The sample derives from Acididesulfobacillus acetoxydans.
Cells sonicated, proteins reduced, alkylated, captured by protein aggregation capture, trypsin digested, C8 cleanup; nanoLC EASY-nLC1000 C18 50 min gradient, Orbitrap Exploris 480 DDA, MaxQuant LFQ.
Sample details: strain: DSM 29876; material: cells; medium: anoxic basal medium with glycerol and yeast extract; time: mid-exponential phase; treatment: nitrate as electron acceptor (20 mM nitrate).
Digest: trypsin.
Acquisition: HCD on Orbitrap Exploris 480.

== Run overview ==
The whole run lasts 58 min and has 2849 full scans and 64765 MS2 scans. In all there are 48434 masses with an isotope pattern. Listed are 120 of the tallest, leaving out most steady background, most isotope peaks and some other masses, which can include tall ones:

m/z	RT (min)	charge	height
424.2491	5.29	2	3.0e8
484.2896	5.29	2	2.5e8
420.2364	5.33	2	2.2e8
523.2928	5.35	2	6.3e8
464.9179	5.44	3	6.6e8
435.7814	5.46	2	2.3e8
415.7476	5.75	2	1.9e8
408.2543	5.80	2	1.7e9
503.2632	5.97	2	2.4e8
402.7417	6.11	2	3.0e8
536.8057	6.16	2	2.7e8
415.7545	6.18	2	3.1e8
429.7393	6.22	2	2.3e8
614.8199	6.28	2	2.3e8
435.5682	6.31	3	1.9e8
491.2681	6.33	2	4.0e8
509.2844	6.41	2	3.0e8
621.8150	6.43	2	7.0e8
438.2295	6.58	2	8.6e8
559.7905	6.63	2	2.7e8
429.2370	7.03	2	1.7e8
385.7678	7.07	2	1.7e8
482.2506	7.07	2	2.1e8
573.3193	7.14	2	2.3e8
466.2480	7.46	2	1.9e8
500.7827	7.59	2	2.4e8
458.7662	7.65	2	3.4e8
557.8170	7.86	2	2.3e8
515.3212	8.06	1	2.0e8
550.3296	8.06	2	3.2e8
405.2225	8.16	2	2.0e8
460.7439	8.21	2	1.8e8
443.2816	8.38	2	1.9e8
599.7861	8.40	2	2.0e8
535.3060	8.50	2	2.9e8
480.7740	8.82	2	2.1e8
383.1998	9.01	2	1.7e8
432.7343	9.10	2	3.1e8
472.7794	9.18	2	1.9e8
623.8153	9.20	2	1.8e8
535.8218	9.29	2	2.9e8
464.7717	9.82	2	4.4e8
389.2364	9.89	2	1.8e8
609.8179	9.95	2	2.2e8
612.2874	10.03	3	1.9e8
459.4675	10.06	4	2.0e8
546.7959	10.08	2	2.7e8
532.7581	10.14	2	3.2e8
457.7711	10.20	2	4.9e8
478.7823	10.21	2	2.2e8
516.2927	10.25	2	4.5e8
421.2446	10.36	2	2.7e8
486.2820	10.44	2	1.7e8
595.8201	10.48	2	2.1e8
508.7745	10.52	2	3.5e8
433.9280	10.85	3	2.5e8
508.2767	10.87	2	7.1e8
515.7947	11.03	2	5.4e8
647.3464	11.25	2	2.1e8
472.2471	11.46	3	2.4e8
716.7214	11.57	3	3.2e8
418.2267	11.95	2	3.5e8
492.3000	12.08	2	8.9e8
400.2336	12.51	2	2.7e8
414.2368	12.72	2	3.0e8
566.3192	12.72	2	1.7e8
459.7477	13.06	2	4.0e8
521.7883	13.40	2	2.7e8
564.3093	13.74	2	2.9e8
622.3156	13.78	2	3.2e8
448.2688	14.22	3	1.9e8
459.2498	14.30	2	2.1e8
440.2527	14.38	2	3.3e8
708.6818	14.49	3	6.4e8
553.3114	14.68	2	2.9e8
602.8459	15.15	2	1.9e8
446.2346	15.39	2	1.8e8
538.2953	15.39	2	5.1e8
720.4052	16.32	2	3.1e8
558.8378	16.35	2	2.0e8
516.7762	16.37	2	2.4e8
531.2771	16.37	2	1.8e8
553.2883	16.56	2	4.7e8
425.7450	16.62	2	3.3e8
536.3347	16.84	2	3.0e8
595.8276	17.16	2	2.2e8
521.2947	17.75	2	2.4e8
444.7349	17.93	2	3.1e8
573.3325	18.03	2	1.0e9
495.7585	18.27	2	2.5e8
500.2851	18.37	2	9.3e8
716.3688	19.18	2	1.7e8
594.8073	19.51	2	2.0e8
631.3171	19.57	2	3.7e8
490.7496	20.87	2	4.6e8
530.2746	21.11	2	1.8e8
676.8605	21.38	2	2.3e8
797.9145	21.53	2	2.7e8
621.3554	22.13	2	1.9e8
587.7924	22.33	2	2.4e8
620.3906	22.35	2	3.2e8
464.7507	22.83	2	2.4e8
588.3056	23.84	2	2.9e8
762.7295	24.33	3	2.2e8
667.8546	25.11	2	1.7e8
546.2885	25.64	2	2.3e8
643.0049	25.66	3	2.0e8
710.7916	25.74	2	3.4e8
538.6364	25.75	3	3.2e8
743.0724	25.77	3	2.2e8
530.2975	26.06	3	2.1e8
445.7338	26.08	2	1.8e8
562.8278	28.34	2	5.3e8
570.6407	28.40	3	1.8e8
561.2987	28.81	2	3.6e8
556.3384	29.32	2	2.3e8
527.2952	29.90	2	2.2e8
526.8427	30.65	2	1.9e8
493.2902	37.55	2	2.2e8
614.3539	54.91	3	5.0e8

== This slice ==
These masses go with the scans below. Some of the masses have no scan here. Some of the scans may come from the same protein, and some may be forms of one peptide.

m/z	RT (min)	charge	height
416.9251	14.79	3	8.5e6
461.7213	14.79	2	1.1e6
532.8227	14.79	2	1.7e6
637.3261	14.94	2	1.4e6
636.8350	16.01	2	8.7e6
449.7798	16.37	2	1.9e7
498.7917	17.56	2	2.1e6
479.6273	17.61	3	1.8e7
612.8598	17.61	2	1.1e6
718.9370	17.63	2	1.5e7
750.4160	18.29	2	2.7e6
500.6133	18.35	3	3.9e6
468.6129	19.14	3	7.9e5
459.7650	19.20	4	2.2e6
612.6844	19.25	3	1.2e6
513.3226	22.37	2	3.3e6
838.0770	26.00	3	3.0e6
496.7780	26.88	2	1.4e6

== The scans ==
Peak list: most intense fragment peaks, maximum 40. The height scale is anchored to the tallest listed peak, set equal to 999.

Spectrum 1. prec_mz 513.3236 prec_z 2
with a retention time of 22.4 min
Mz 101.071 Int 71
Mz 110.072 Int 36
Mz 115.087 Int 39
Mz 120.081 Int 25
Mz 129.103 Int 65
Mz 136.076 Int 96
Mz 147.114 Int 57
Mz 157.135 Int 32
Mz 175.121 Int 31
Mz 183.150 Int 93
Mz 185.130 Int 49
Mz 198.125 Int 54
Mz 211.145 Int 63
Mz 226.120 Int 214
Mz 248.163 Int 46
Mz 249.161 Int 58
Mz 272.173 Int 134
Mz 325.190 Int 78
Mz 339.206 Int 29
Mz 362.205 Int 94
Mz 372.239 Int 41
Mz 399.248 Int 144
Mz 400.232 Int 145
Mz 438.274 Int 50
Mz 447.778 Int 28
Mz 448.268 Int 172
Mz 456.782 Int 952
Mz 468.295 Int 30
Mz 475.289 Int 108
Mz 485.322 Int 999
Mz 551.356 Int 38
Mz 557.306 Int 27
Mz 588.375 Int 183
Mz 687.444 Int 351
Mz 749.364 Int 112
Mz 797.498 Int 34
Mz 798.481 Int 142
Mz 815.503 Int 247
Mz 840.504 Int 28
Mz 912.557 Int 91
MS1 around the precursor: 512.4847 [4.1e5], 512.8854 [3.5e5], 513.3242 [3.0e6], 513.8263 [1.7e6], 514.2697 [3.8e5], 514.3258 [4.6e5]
Possible sequences:
1. LPQVLLNTK | 0.99
Fragment assignments: y1 = 147.114, y2 = 248.163, y3 = 362.205, y4 = 475.289, y5 = 588.375, y6 = 687.444, y7 = 815.503, y8 = 912.557, y8^2 = 456.782, b2 = 211.145, b3 = 339.206, b4 = 438.274, b5 = 551.356, y1-18 = 129.103, y7-18 = 797.498, y7-17 = 798.481, y7-18^2 = 399.248, y8-18^2 = 447.778, y8-17^2 = 448.268, a2 = 183.150, internal PQ-28 = 198.125, internal PQ = 226.120, internal PQV = 325.190, imm Q = 101.071

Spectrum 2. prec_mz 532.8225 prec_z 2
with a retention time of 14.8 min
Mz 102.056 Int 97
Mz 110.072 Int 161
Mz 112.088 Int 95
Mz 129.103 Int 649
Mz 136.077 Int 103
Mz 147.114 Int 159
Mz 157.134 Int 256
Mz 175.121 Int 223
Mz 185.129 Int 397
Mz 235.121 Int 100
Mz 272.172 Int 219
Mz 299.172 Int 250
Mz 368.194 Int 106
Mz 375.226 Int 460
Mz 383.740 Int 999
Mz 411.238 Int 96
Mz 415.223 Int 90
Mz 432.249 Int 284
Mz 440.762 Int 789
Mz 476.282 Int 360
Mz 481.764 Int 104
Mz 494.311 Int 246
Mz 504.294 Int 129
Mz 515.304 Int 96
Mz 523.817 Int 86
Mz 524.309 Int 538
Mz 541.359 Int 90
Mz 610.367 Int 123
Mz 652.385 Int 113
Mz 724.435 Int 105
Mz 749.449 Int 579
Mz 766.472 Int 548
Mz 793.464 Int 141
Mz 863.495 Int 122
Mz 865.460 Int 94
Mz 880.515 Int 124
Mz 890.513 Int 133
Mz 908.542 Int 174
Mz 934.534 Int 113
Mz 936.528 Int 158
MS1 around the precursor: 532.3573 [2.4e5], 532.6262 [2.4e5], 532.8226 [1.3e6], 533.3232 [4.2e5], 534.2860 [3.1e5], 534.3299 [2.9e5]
Possible sequences:
1. LANPQIRPR | 0.99
Fragment assignments: y1 = 175.121, y2 = 272.172, y4 = 541.359, y6 = 766.472, y6^2 = 383.740, y7 = 880.515, y7^2 = 440.762, y8^2 = 476.282, b2 = 185.129, b3 = 299.172, b7 = 793.464, y5-17 = 652.385, y6-17 = 749.449, y6-17^2 = 375.226, y7-17 = 863.495, y7-17^2 = 432.249, y8-17 = 934.534, a2 = 157.134, parent-18^2 = 523.817, parent-17^2 = 524.309, imm R-17 = 112.088

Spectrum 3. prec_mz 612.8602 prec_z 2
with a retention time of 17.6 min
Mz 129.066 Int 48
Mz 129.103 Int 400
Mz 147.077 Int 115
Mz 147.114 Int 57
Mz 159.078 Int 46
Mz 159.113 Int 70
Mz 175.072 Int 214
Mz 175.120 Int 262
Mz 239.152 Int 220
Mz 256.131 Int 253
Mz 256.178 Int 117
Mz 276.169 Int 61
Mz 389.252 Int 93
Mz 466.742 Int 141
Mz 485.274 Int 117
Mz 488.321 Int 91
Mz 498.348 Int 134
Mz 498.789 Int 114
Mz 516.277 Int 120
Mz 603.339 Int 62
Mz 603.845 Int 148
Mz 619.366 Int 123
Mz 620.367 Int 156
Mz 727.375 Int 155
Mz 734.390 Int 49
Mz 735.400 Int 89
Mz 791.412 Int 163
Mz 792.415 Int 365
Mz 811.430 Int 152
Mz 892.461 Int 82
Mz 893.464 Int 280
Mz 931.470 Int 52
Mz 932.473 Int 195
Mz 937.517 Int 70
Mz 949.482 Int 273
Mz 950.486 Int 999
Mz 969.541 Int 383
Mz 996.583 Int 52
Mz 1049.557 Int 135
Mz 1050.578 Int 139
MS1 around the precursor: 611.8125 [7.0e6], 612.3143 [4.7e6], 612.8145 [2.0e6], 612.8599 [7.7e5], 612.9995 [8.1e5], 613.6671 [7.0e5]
Possible sequences:
1. VRPSGTEPLIR | 0.70
2. something unlisted | 0.30
Fragment assignments: y1 = 175.120, y4 = 498.348, y9 = 969.541, y9^2 = 485.274, b2 = 256.178, b7 = 727.375, b9 = 937.517, b2-17 = 239.152

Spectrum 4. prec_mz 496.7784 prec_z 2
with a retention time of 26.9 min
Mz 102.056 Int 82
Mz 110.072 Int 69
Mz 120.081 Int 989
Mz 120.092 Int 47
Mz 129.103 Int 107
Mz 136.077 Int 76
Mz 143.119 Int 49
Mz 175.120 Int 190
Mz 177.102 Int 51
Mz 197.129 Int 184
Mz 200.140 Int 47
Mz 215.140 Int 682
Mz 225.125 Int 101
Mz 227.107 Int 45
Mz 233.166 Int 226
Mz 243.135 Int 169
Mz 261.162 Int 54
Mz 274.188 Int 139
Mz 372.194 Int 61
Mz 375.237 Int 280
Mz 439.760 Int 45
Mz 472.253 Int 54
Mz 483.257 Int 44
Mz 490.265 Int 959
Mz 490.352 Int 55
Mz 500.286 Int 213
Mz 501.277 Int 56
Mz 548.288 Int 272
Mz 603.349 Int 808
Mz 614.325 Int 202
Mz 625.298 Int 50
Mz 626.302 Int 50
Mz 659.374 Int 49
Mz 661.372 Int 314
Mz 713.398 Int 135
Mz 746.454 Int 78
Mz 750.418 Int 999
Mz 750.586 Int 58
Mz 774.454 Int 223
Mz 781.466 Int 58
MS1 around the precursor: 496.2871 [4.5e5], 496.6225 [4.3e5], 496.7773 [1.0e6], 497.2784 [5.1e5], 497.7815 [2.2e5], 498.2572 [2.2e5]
Possible sequences:
1. ELFLDTVR | 0.99
Fragment assignments: y1 = 175.120, y2 = 274.188, y3 = 375.237, y4 = 490.265, y5 = 603.349, y6 = 750.418, b2 = 243.135, y4-18 = 472.253, b2-18 = 225.125, b3-18 = 372.194, a1 = 102.056, a2 = 215.140, internal LF-28 = 233.166, internal LF = 261.162, imm F = 120.081
Further peaks fit a co-eluting peptide: RYIDLIVNPEVR [z=3] - y4 = 500.286, b4 = 548.288, y5 = 614.325, b5 = 661.372, y6 = 713.398, b6 = 774.454

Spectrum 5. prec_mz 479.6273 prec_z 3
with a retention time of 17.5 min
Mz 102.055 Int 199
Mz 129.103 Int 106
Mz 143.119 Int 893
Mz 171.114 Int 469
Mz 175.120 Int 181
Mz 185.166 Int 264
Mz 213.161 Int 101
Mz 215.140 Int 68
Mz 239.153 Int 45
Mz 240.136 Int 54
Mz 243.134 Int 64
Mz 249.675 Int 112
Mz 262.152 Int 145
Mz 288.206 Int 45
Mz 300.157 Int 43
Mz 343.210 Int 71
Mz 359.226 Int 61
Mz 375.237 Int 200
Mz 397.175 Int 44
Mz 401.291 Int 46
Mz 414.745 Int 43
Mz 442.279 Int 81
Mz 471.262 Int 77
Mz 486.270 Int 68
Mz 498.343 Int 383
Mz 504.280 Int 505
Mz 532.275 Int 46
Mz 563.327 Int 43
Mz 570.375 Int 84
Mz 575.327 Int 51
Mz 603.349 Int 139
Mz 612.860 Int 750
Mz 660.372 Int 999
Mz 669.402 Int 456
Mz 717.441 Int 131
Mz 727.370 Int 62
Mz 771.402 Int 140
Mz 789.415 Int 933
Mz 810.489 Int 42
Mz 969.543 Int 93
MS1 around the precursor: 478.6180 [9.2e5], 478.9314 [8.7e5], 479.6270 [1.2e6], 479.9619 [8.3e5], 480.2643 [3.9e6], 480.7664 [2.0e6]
Possible sequences:
1. VLVRPSGTEPLIR | 0.99
Fragment assignments: y1 = 175.120, y2 = 288.206, y3 = 401.291, y4 = 498.343, y4^2 = 249.675, y9 = 969.543, y10^2 = 563.327, y11^2 = 612.860, y12^2 = 669.402, b2 = 213.161, b8 = 810.489, a2 = 185.166, imm E = 102.055
Further peaks fit a co-eluting peptide: GLEGVELSR [z=2] - b2 = 171.114, y2 = 262.152, b3 = 300.157, y3 = 375.237, y4 = 504.280, y5 = 603.349, y6 = 660.372, y7 = 789.415

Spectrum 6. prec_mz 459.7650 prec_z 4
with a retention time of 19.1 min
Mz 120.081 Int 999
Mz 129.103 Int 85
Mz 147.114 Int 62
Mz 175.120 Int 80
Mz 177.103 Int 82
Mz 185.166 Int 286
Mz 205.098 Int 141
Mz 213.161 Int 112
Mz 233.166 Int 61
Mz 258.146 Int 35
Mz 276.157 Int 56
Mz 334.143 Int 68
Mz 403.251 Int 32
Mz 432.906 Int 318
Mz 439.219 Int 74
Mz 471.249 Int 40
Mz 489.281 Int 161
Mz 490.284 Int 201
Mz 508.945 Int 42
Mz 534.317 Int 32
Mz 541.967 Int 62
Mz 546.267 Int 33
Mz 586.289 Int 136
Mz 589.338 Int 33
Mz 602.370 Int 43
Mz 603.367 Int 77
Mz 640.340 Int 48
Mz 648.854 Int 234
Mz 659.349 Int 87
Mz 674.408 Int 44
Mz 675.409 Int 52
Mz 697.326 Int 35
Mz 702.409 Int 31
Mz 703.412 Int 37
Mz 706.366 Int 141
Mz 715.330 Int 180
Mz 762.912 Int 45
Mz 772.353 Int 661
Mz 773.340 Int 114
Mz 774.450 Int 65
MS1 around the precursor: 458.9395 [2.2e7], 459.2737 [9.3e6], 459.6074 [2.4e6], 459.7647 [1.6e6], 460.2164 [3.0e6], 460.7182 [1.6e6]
Possible sequences:
1. LVVIDPEGGRQPMLRR | 0.90
Fragment assignments: y1 = 175.120, y11^2 = 648.854, y11^3 = 432.906, y12^2 = 706.366, y12^3 = 471.249, y13^2 = 762.912, y13^3 = 508.945, y14^3 = 541.967, b2 = 213.161, y11-17^2 = 640.340, a2 = 185.166
Further peaks fit a co-eluting peptide: FGEFYEK [z=2] - y1 = 147.114, b2 = 205.098, y2 = 276.157, b3 = 334.143, y3 = 439.219, y4 = 586.289, y5 = 715.330, y6 = 772.353

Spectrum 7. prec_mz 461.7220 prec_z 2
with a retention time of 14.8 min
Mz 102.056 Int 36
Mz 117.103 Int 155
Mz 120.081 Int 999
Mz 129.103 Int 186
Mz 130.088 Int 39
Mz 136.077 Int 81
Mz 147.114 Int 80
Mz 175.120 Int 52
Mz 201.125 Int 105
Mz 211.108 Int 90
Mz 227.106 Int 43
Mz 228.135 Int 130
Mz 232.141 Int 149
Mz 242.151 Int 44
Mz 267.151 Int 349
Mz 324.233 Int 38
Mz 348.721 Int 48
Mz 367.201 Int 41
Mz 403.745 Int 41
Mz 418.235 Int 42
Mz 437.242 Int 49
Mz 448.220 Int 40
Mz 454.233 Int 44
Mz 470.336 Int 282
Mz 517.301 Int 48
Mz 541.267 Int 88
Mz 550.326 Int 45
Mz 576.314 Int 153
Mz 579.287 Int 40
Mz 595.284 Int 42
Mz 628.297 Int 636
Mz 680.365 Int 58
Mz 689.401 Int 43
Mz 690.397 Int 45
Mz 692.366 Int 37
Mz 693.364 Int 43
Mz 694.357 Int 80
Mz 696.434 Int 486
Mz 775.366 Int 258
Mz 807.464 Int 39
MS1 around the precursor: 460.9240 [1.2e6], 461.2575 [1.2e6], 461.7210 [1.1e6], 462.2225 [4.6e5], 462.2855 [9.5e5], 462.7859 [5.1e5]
Possible sequences:
1. FFSSSGYK | 0.99
Fragment assignments: y1 = 147.114, y3 = 367.201, y4 = 454.233, y5 = 541.267, y6 = 628.297, y7 = 775.366, y1-18 = 129.103, y1-17 = 130.088, a2 = 267.151, imm F = 120.081, imm Y = 136.077

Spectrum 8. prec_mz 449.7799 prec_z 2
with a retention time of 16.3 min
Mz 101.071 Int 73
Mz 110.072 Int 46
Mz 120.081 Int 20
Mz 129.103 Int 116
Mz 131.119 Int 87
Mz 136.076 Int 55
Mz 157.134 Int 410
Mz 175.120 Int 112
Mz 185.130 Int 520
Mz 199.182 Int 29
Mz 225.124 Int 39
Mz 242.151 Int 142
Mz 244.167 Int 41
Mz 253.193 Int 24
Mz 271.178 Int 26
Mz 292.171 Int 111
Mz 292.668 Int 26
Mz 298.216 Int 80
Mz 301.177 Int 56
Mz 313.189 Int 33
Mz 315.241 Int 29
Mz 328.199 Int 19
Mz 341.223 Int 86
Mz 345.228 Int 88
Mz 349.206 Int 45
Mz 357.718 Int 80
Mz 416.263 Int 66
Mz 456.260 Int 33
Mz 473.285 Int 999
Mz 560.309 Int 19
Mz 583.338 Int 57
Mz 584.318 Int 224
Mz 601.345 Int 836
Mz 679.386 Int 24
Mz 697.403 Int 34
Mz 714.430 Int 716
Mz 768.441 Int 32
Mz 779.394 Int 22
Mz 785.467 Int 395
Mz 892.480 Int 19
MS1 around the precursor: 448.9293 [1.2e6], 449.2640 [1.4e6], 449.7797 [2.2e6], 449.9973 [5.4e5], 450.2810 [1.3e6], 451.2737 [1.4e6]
Possible sequences:
1. LALQGAGIR | 0.99
Fragment assignments: y1 = 175.120, y3 = 345.228, y4 = 416.263, y5 = 473.285, y6 = 601.345, y6^2 = 301.177, y7 = 714.430, y7^2 = 357.718, y8 = 785.467, b2 = 185.130, b3 = 298.216, y2-17 = 271.178, y3-17 = 328.199, y5-17 = 456.260, y6-17 = 584.318, y7-17 = 697.403, y7-17^2 = 349.206, y8-17 = 768.441, a2 = 157.134, internal LQ = 242.151, internal ALQ = 313.189, imm Q = 101.071

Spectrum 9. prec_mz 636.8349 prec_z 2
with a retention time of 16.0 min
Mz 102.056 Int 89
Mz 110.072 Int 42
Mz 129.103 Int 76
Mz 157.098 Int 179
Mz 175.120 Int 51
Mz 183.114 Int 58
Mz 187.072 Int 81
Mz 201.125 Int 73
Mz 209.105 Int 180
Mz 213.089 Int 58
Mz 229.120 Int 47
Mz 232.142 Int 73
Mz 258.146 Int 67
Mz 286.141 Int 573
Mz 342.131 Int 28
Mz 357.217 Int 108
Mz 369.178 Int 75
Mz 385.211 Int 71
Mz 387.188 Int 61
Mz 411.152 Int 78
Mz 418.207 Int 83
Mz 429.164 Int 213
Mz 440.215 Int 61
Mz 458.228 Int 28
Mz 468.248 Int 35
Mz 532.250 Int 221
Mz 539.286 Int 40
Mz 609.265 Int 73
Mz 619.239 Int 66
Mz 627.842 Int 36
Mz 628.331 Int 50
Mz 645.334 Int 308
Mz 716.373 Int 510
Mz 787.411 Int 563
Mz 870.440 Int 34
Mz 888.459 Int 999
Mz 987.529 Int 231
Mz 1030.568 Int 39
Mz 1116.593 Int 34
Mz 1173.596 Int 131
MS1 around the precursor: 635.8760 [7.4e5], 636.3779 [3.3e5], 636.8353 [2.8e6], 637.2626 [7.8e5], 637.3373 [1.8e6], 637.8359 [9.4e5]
Possible sequences:
1. VGEVTAALNGEGR | 0.99
Fragment assignments: y1 = 175.120, y2 = 232.142, y4 = 418.207, y5 = 532.250, y6 = 645.334, y7 = 716.373, y8 = 787.411, y9 = 888.459, y10 = 987.529, y12 = 1173.596, b2 = 157.098, b3 = 286.141, b4 = 385.211, b7 = 628.331, y9-18 = 870.440, b5-18 = 468.248, b6-18 = 539.286, a2 = 129.103, a3 = 258.146, a4 = 357.217, internal VT-18 = 183.114, internal GE = 187.072, internal VT = 201.125, internal EV = 229.120, internal GEVT = 387.188, imm E = 102.056

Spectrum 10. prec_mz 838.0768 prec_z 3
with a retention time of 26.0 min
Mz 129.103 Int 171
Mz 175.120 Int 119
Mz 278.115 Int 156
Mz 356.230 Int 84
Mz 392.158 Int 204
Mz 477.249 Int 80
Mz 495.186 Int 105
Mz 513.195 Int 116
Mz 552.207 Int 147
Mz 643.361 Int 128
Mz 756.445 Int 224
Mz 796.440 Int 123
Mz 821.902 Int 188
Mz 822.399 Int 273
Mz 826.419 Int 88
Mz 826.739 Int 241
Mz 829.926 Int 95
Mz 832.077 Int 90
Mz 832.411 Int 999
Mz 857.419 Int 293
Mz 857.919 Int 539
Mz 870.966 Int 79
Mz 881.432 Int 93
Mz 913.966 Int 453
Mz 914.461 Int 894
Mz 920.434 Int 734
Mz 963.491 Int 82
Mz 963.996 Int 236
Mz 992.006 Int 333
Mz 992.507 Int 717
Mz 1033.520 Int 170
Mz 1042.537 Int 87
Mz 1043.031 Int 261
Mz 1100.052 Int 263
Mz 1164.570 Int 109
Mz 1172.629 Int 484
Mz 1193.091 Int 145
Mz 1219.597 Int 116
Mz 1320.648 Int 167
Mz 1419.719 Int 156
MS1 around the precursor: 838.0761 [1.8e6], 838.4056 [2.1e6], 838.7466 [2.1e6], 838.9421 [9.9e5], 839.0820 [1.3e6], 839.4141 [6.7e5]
Possible sequences:
1. QGENTGVLAYNGELYNTEDLRR | 0.90
Fragment assignments: y1 = 175.120, y13^2 = 821.902, y14^2 = 857.419, y15^2 = 913.966, y16^2 = 963.491, y17^2 = 992.006, y18^2 = 1042.537, y18-18^2 = 1033.520, b5-17 = 513.195, parent-18^3 = 832.077, parent-17^3 = 832.411, y13^2+i = 822.399, y14^2+i = 857.919, y15^2+i = 914.461, y17^2+i = 992.507
Further peaks fit a co-eluting peptide: KQVTWIPAYGPEMR [z=2] - b3 = 356.230, b5 = 643.361, b6 = 756.445, y8 = 920.434, y10 = 1219.597, y11 = 1320.648, y12 = 1419.719

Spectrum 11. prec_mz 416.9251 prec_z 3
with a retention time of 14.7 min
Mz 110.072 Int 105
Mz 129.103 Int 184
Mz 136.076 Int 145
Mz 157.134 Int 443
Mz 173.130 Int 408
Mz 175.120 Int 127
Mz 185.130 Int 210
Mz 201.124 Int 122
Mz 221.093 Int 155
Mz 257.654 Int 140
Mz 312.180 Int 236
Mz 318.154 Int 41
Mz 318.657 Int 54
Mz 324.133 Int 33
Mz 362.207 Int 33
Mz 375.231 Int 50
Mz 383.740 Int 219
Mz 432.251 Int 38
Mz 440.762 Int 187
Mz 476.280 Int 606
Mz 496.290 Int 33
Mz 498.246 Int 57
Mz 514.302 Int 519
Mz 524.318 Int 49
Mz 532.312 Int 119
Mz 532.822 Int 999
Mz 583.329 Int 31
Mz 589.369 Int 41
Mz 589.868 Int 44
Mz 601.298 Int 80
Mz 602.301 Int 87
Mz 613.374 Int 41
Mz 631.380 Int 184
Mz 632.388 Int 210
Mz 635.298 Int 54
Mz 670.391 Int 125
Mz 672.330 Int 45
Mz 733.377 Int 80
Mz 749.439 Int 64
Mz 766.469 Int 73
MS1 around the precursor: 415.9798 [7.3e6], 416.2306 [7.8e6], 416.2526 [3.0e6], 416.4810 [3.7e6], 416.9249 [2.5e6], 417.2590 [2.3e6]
Relative to scan 2, the neutral mass is about 184.12 Da heavier. The two peak together, so the shorter may have broken off the longer in the ion source. Shared peaks include scan 2's y1, y6, y6^2, y7^2 and y8^2.
Possible sequences:
1. ALLANPQIRPR | 0.99
Fragment assignments: y1 = 175.120, y6 = 766.469, y6^2 = 383.740, y7^2 = 440.762, y8^2 = 476.280, y9^2 = 532.822, y10^2 = 589.369, b2 = 185.130, y6-17 = 749.439, y7-17^2 = 432.251, a2 = 157.134, y10^2+i = 589.868

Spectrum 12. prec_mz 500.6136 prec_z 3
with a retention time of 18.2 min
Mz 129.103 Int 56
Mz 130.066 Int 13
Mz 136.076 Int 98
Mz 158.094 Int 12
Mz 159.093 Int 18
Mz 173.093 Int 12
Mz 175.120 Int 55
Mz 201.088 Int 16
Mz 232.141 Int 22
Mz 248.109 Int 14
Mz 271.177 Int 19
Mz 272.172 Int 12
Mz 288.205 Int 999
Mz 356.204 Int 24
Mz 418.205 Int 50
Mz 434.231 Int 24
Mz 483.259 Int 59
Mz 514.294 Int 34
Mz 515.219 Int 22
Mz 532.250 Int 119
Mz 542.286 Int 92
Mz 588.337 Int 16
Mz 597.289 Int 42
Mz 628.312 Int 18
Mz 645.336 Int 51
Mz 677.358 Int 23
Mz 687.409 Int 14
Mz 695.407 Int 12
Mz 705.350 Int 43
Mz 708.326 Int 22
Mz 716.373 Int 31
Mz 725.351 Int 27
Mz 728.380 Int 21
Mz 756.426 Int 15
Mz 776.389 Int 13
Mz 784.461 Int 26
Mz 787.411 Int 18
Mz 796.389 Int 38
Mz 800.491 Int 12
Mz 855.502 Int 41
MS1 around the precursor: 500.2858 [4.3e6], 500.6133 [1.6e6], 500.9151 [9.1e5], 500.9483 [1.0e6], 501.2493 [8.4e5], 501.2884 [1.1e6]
Relative to scan 9, this peptide measures about 227.16 Da heavier. Recurring here: scan 9's y1, y2, y4, y5, y6, y7 and y8. Moved by the same mass: scan 9's b7 to 855.502 (b9 here).
Possible sequences:
1. VKVGEVTAALNGEGR | 0.99
Fragment assignments: y1 = 175.120, y2 = 232.141, y4 = 418.205, y5 = 532.250, y6 = 645.336, y7 = 716.373, y8 = 787.411, b8 = 784.461, b9 = 855.502, y1-17 = 158.094, y5-17 = 515.219, y6-17 = 628.312, b7-18 = 695.407
Further peaks fit a co-eluting peptide: RGAAWYAQYGTEK [z=3] - b4 = 356.204, b5 = 542.286, y5 = 597.289, b6 = 705.350, y6 = 725.351, b7 = 776.389, y7 = 796.389

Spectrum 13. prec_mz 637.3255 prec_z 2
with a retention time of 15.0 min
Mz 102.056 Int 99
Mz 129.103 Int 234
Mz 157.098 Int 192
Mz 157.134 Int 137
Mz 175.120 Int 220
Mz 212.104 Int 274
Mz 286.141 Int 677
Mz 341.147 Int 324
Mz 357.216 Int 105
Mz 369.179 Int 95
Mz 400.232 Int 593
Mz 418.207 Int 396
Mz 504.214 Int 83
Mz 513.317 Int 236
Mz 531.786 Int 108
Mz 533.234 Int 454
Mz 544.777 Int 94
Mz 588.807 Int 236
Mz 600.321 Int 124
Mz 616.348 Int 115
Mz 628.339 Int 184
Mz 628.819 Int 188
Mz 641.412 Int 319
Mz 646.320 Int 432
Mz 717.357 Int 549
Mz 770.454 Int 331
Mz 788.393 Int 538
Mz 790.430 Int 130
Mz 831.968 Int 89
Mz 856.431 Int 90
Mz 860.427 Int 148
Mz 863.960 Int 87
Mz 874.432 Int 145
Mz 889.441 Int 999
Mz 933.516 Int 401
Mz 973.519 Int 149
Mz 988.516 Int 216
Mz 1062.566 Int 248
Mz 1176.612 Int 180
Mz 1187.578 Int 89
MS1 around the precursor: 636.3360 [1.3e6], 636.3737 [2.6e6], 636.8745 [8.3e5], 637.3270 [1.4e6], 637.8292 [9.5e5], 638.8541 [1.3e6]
Against scan 9, the neutral mass is about 0.98 Da heavier. Shared peaks include scan 9's b2, b3, b7, y1 and y4. Shifted by that mass: scan 9's y5 to 533.234, y6 to 646.320, y7 to 717.357, y8 to 788.393, y9 to 889.441.
Possible sequences:
1. VGEVTAALN(deam)GEGR | 0.99
Fragment assignments: y1 = 175.120, y4 = 418.207, y5 = 533.234, y6 = 646.320, y7 = 717.357, y8 = 788.393, y9 = 889.441, y10 = 988.516, b2 = 157.098, b3 = 286.141, b7 = 628.339, a2 = 129.103, parent-17^2 = 628.819, internal TAAL = 357.216, imm E = 102.056

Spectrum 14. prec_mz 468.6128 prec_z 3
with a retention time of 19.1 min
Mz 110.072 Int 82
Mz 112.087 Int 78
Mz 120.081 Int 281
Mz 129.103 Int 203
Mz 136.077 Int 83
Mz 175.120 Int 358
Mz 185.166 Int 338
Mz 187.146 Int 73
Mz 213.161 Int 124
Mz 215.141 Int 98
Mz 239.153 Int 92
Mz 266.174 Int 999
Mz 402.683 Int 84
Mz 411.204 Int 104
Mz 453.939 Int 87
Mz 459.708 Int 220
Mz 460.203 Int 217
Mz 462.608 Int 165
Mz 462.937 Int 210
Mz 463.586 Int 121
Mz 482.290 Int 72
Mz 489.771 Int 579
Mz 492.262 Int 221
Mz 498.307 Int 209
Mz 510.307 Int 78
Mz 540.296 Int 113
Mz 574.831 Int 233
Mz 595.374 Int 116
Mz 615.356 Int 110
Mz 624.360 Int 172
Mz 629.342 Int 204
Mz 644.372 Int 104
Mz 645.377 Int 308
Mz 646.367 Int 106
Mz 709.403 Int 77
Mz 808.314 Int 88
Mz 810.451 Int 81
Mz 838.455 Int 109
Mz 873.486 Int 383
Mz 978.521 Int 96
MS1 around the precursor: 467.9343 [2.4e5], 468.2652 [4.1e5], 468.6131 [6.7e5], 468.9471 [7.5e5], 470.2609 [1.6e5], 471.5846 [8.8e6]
Possible sequences:
1. VRELFLDTVRR | 0.99
Fragment assignments: y1 = 175.120, y4^2 = 266.174, y5 = 646.367, y8^2 = 510.307, y9^2 = 574.831, b4 = 498.307, b5 = 645.377, b7 = 873.486, b10^2 = 615.356, y5-17 = 629.342, y10-17^2 = 644.372, b2-17 = 239.153, parent-18^3 = 462.608, parent-17^3 = 462.937, imm R-17 = 112.087, imm F = 120.081

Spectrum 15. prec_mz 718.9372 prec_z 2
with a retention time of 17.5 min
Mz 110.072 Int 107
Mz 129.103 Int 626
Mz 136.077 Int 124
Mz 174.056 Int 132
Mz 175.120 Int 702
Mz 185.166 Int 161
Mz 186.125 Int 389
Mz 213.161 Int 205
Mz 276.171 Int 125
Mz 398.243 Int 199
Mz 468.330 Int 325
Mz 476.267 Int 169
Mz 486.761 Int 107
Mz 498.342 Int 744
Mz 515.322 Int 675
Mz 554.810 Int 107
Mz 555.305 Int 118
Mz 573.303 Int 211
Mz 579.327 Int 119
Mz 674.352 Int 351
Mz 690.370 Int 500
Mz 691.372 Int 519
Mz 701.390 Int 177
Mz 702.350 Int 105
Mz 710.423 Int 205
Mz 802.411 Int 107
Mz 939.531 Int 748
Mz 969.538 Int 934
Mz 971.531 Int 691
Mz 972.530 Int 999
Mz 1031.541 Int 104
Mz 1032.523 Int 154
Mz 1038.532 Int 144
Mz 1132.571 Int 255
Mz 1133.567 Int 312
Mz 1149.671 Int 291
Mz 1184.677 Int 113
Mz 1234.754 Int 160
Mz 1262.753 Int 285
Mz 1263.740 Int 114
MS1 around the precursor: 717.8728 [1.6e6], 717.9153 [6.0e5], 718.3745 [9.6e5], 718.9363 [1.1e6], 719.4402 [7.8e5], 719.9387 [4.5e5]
The same neutral mass as scan 5, at another charge and at about the same time. Shared peaks include scan 5's b2, y1, y4 and y9.
Possible sequences:
1. VLVRPSGTEPLIR | 0.90
Fragment assignments: y1 = 175.120, y4 = 498.342, y9 = 969.538, b2 = 213.161, b4 = 468.330, b9 = 939.531, b11 = 1149.671, b12 = 1262.753, y9-18^2 = 476.267, y10-17^2 = 554.810, a2 = 185.166, a12 = 1234.754, parent-17^2 = 710.423

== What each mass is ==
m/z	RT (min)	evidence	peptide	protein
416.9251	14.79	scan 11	ALLANPQIRPR	asparagine synthase (glutamine-hydrolyzing) (A0A8S0WZ31)
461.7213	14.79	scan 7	FFSSSGYK	glmM
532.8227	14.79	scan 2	LANPQIRPR	asparagine synthase (glutamine-hydrolyzing) (A0A8S0WZ31)
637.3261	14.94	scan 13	VGEVTAALN(deam)GEGR	glmM
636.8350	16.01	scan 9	VGEVTAALNGEGR	glmM
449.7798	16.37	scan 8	LALQGAGIR	glmM
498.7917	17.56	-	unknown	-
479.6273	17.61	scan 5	VLVRPSGTEPLIR	glmM
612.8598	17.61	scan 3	VRPSGTEPLIR (uncertain)	glmM, if the peptide is right
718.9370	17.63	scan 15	VLVRPSGTEPLIR	glmM
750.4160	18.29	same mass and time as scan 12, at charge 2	VKVGEVTAALNGEGR	glmM
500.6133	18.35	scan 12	VKVGEVTAALNGEGR	glmM
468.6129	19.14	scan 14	VRELFLDTVRR	asparagine synthase (glutamine-hydrolyzing) (A0A8S0WZ31)
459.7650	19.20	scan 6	LVVIDPEGGRQPMLRR	asparagine synthase (glutamine-hydrolyzing) (A0A8S0WZ31)
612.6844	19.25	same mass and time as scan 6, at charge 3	LVVIDPEGGRQPMLRR	asparagine synthase (glutamine-hydrolyzing) (A0A8S0WZ31)
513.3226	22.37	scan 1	LPQVLLNTK	glmM
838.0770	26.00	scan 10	QGENTGVLAYNGELYNTEDLRR	asparagine synthase (glutamine-hydrolyzing) (A0A8S0WZ31)
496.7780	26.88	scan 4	ELFLDTVR	asparagine synthase (glutamine-hydrolyzing) (A0A8S0WZ31)

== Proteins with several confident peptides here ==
- Scans 1, 5, 7, 8, 9, 12, 13 and 15: 6 peptides of Phosphoglucosamine mutase (glmM, A0A8S0WEQ4). These scans cover residues 111-118, 291-299, 368-376 and 391-418 of its 449 residues. Scan 3 may belong here too.
- Scans 2, 4, 6, 10, 11 and 14: 6 peptides of asparagine synthase (glutamine-hydrolyzing) (DEACI_2460, A0A8S0WZ31). These scans cover residues 51-88, 166-176 and 242-252 of its 624 residues.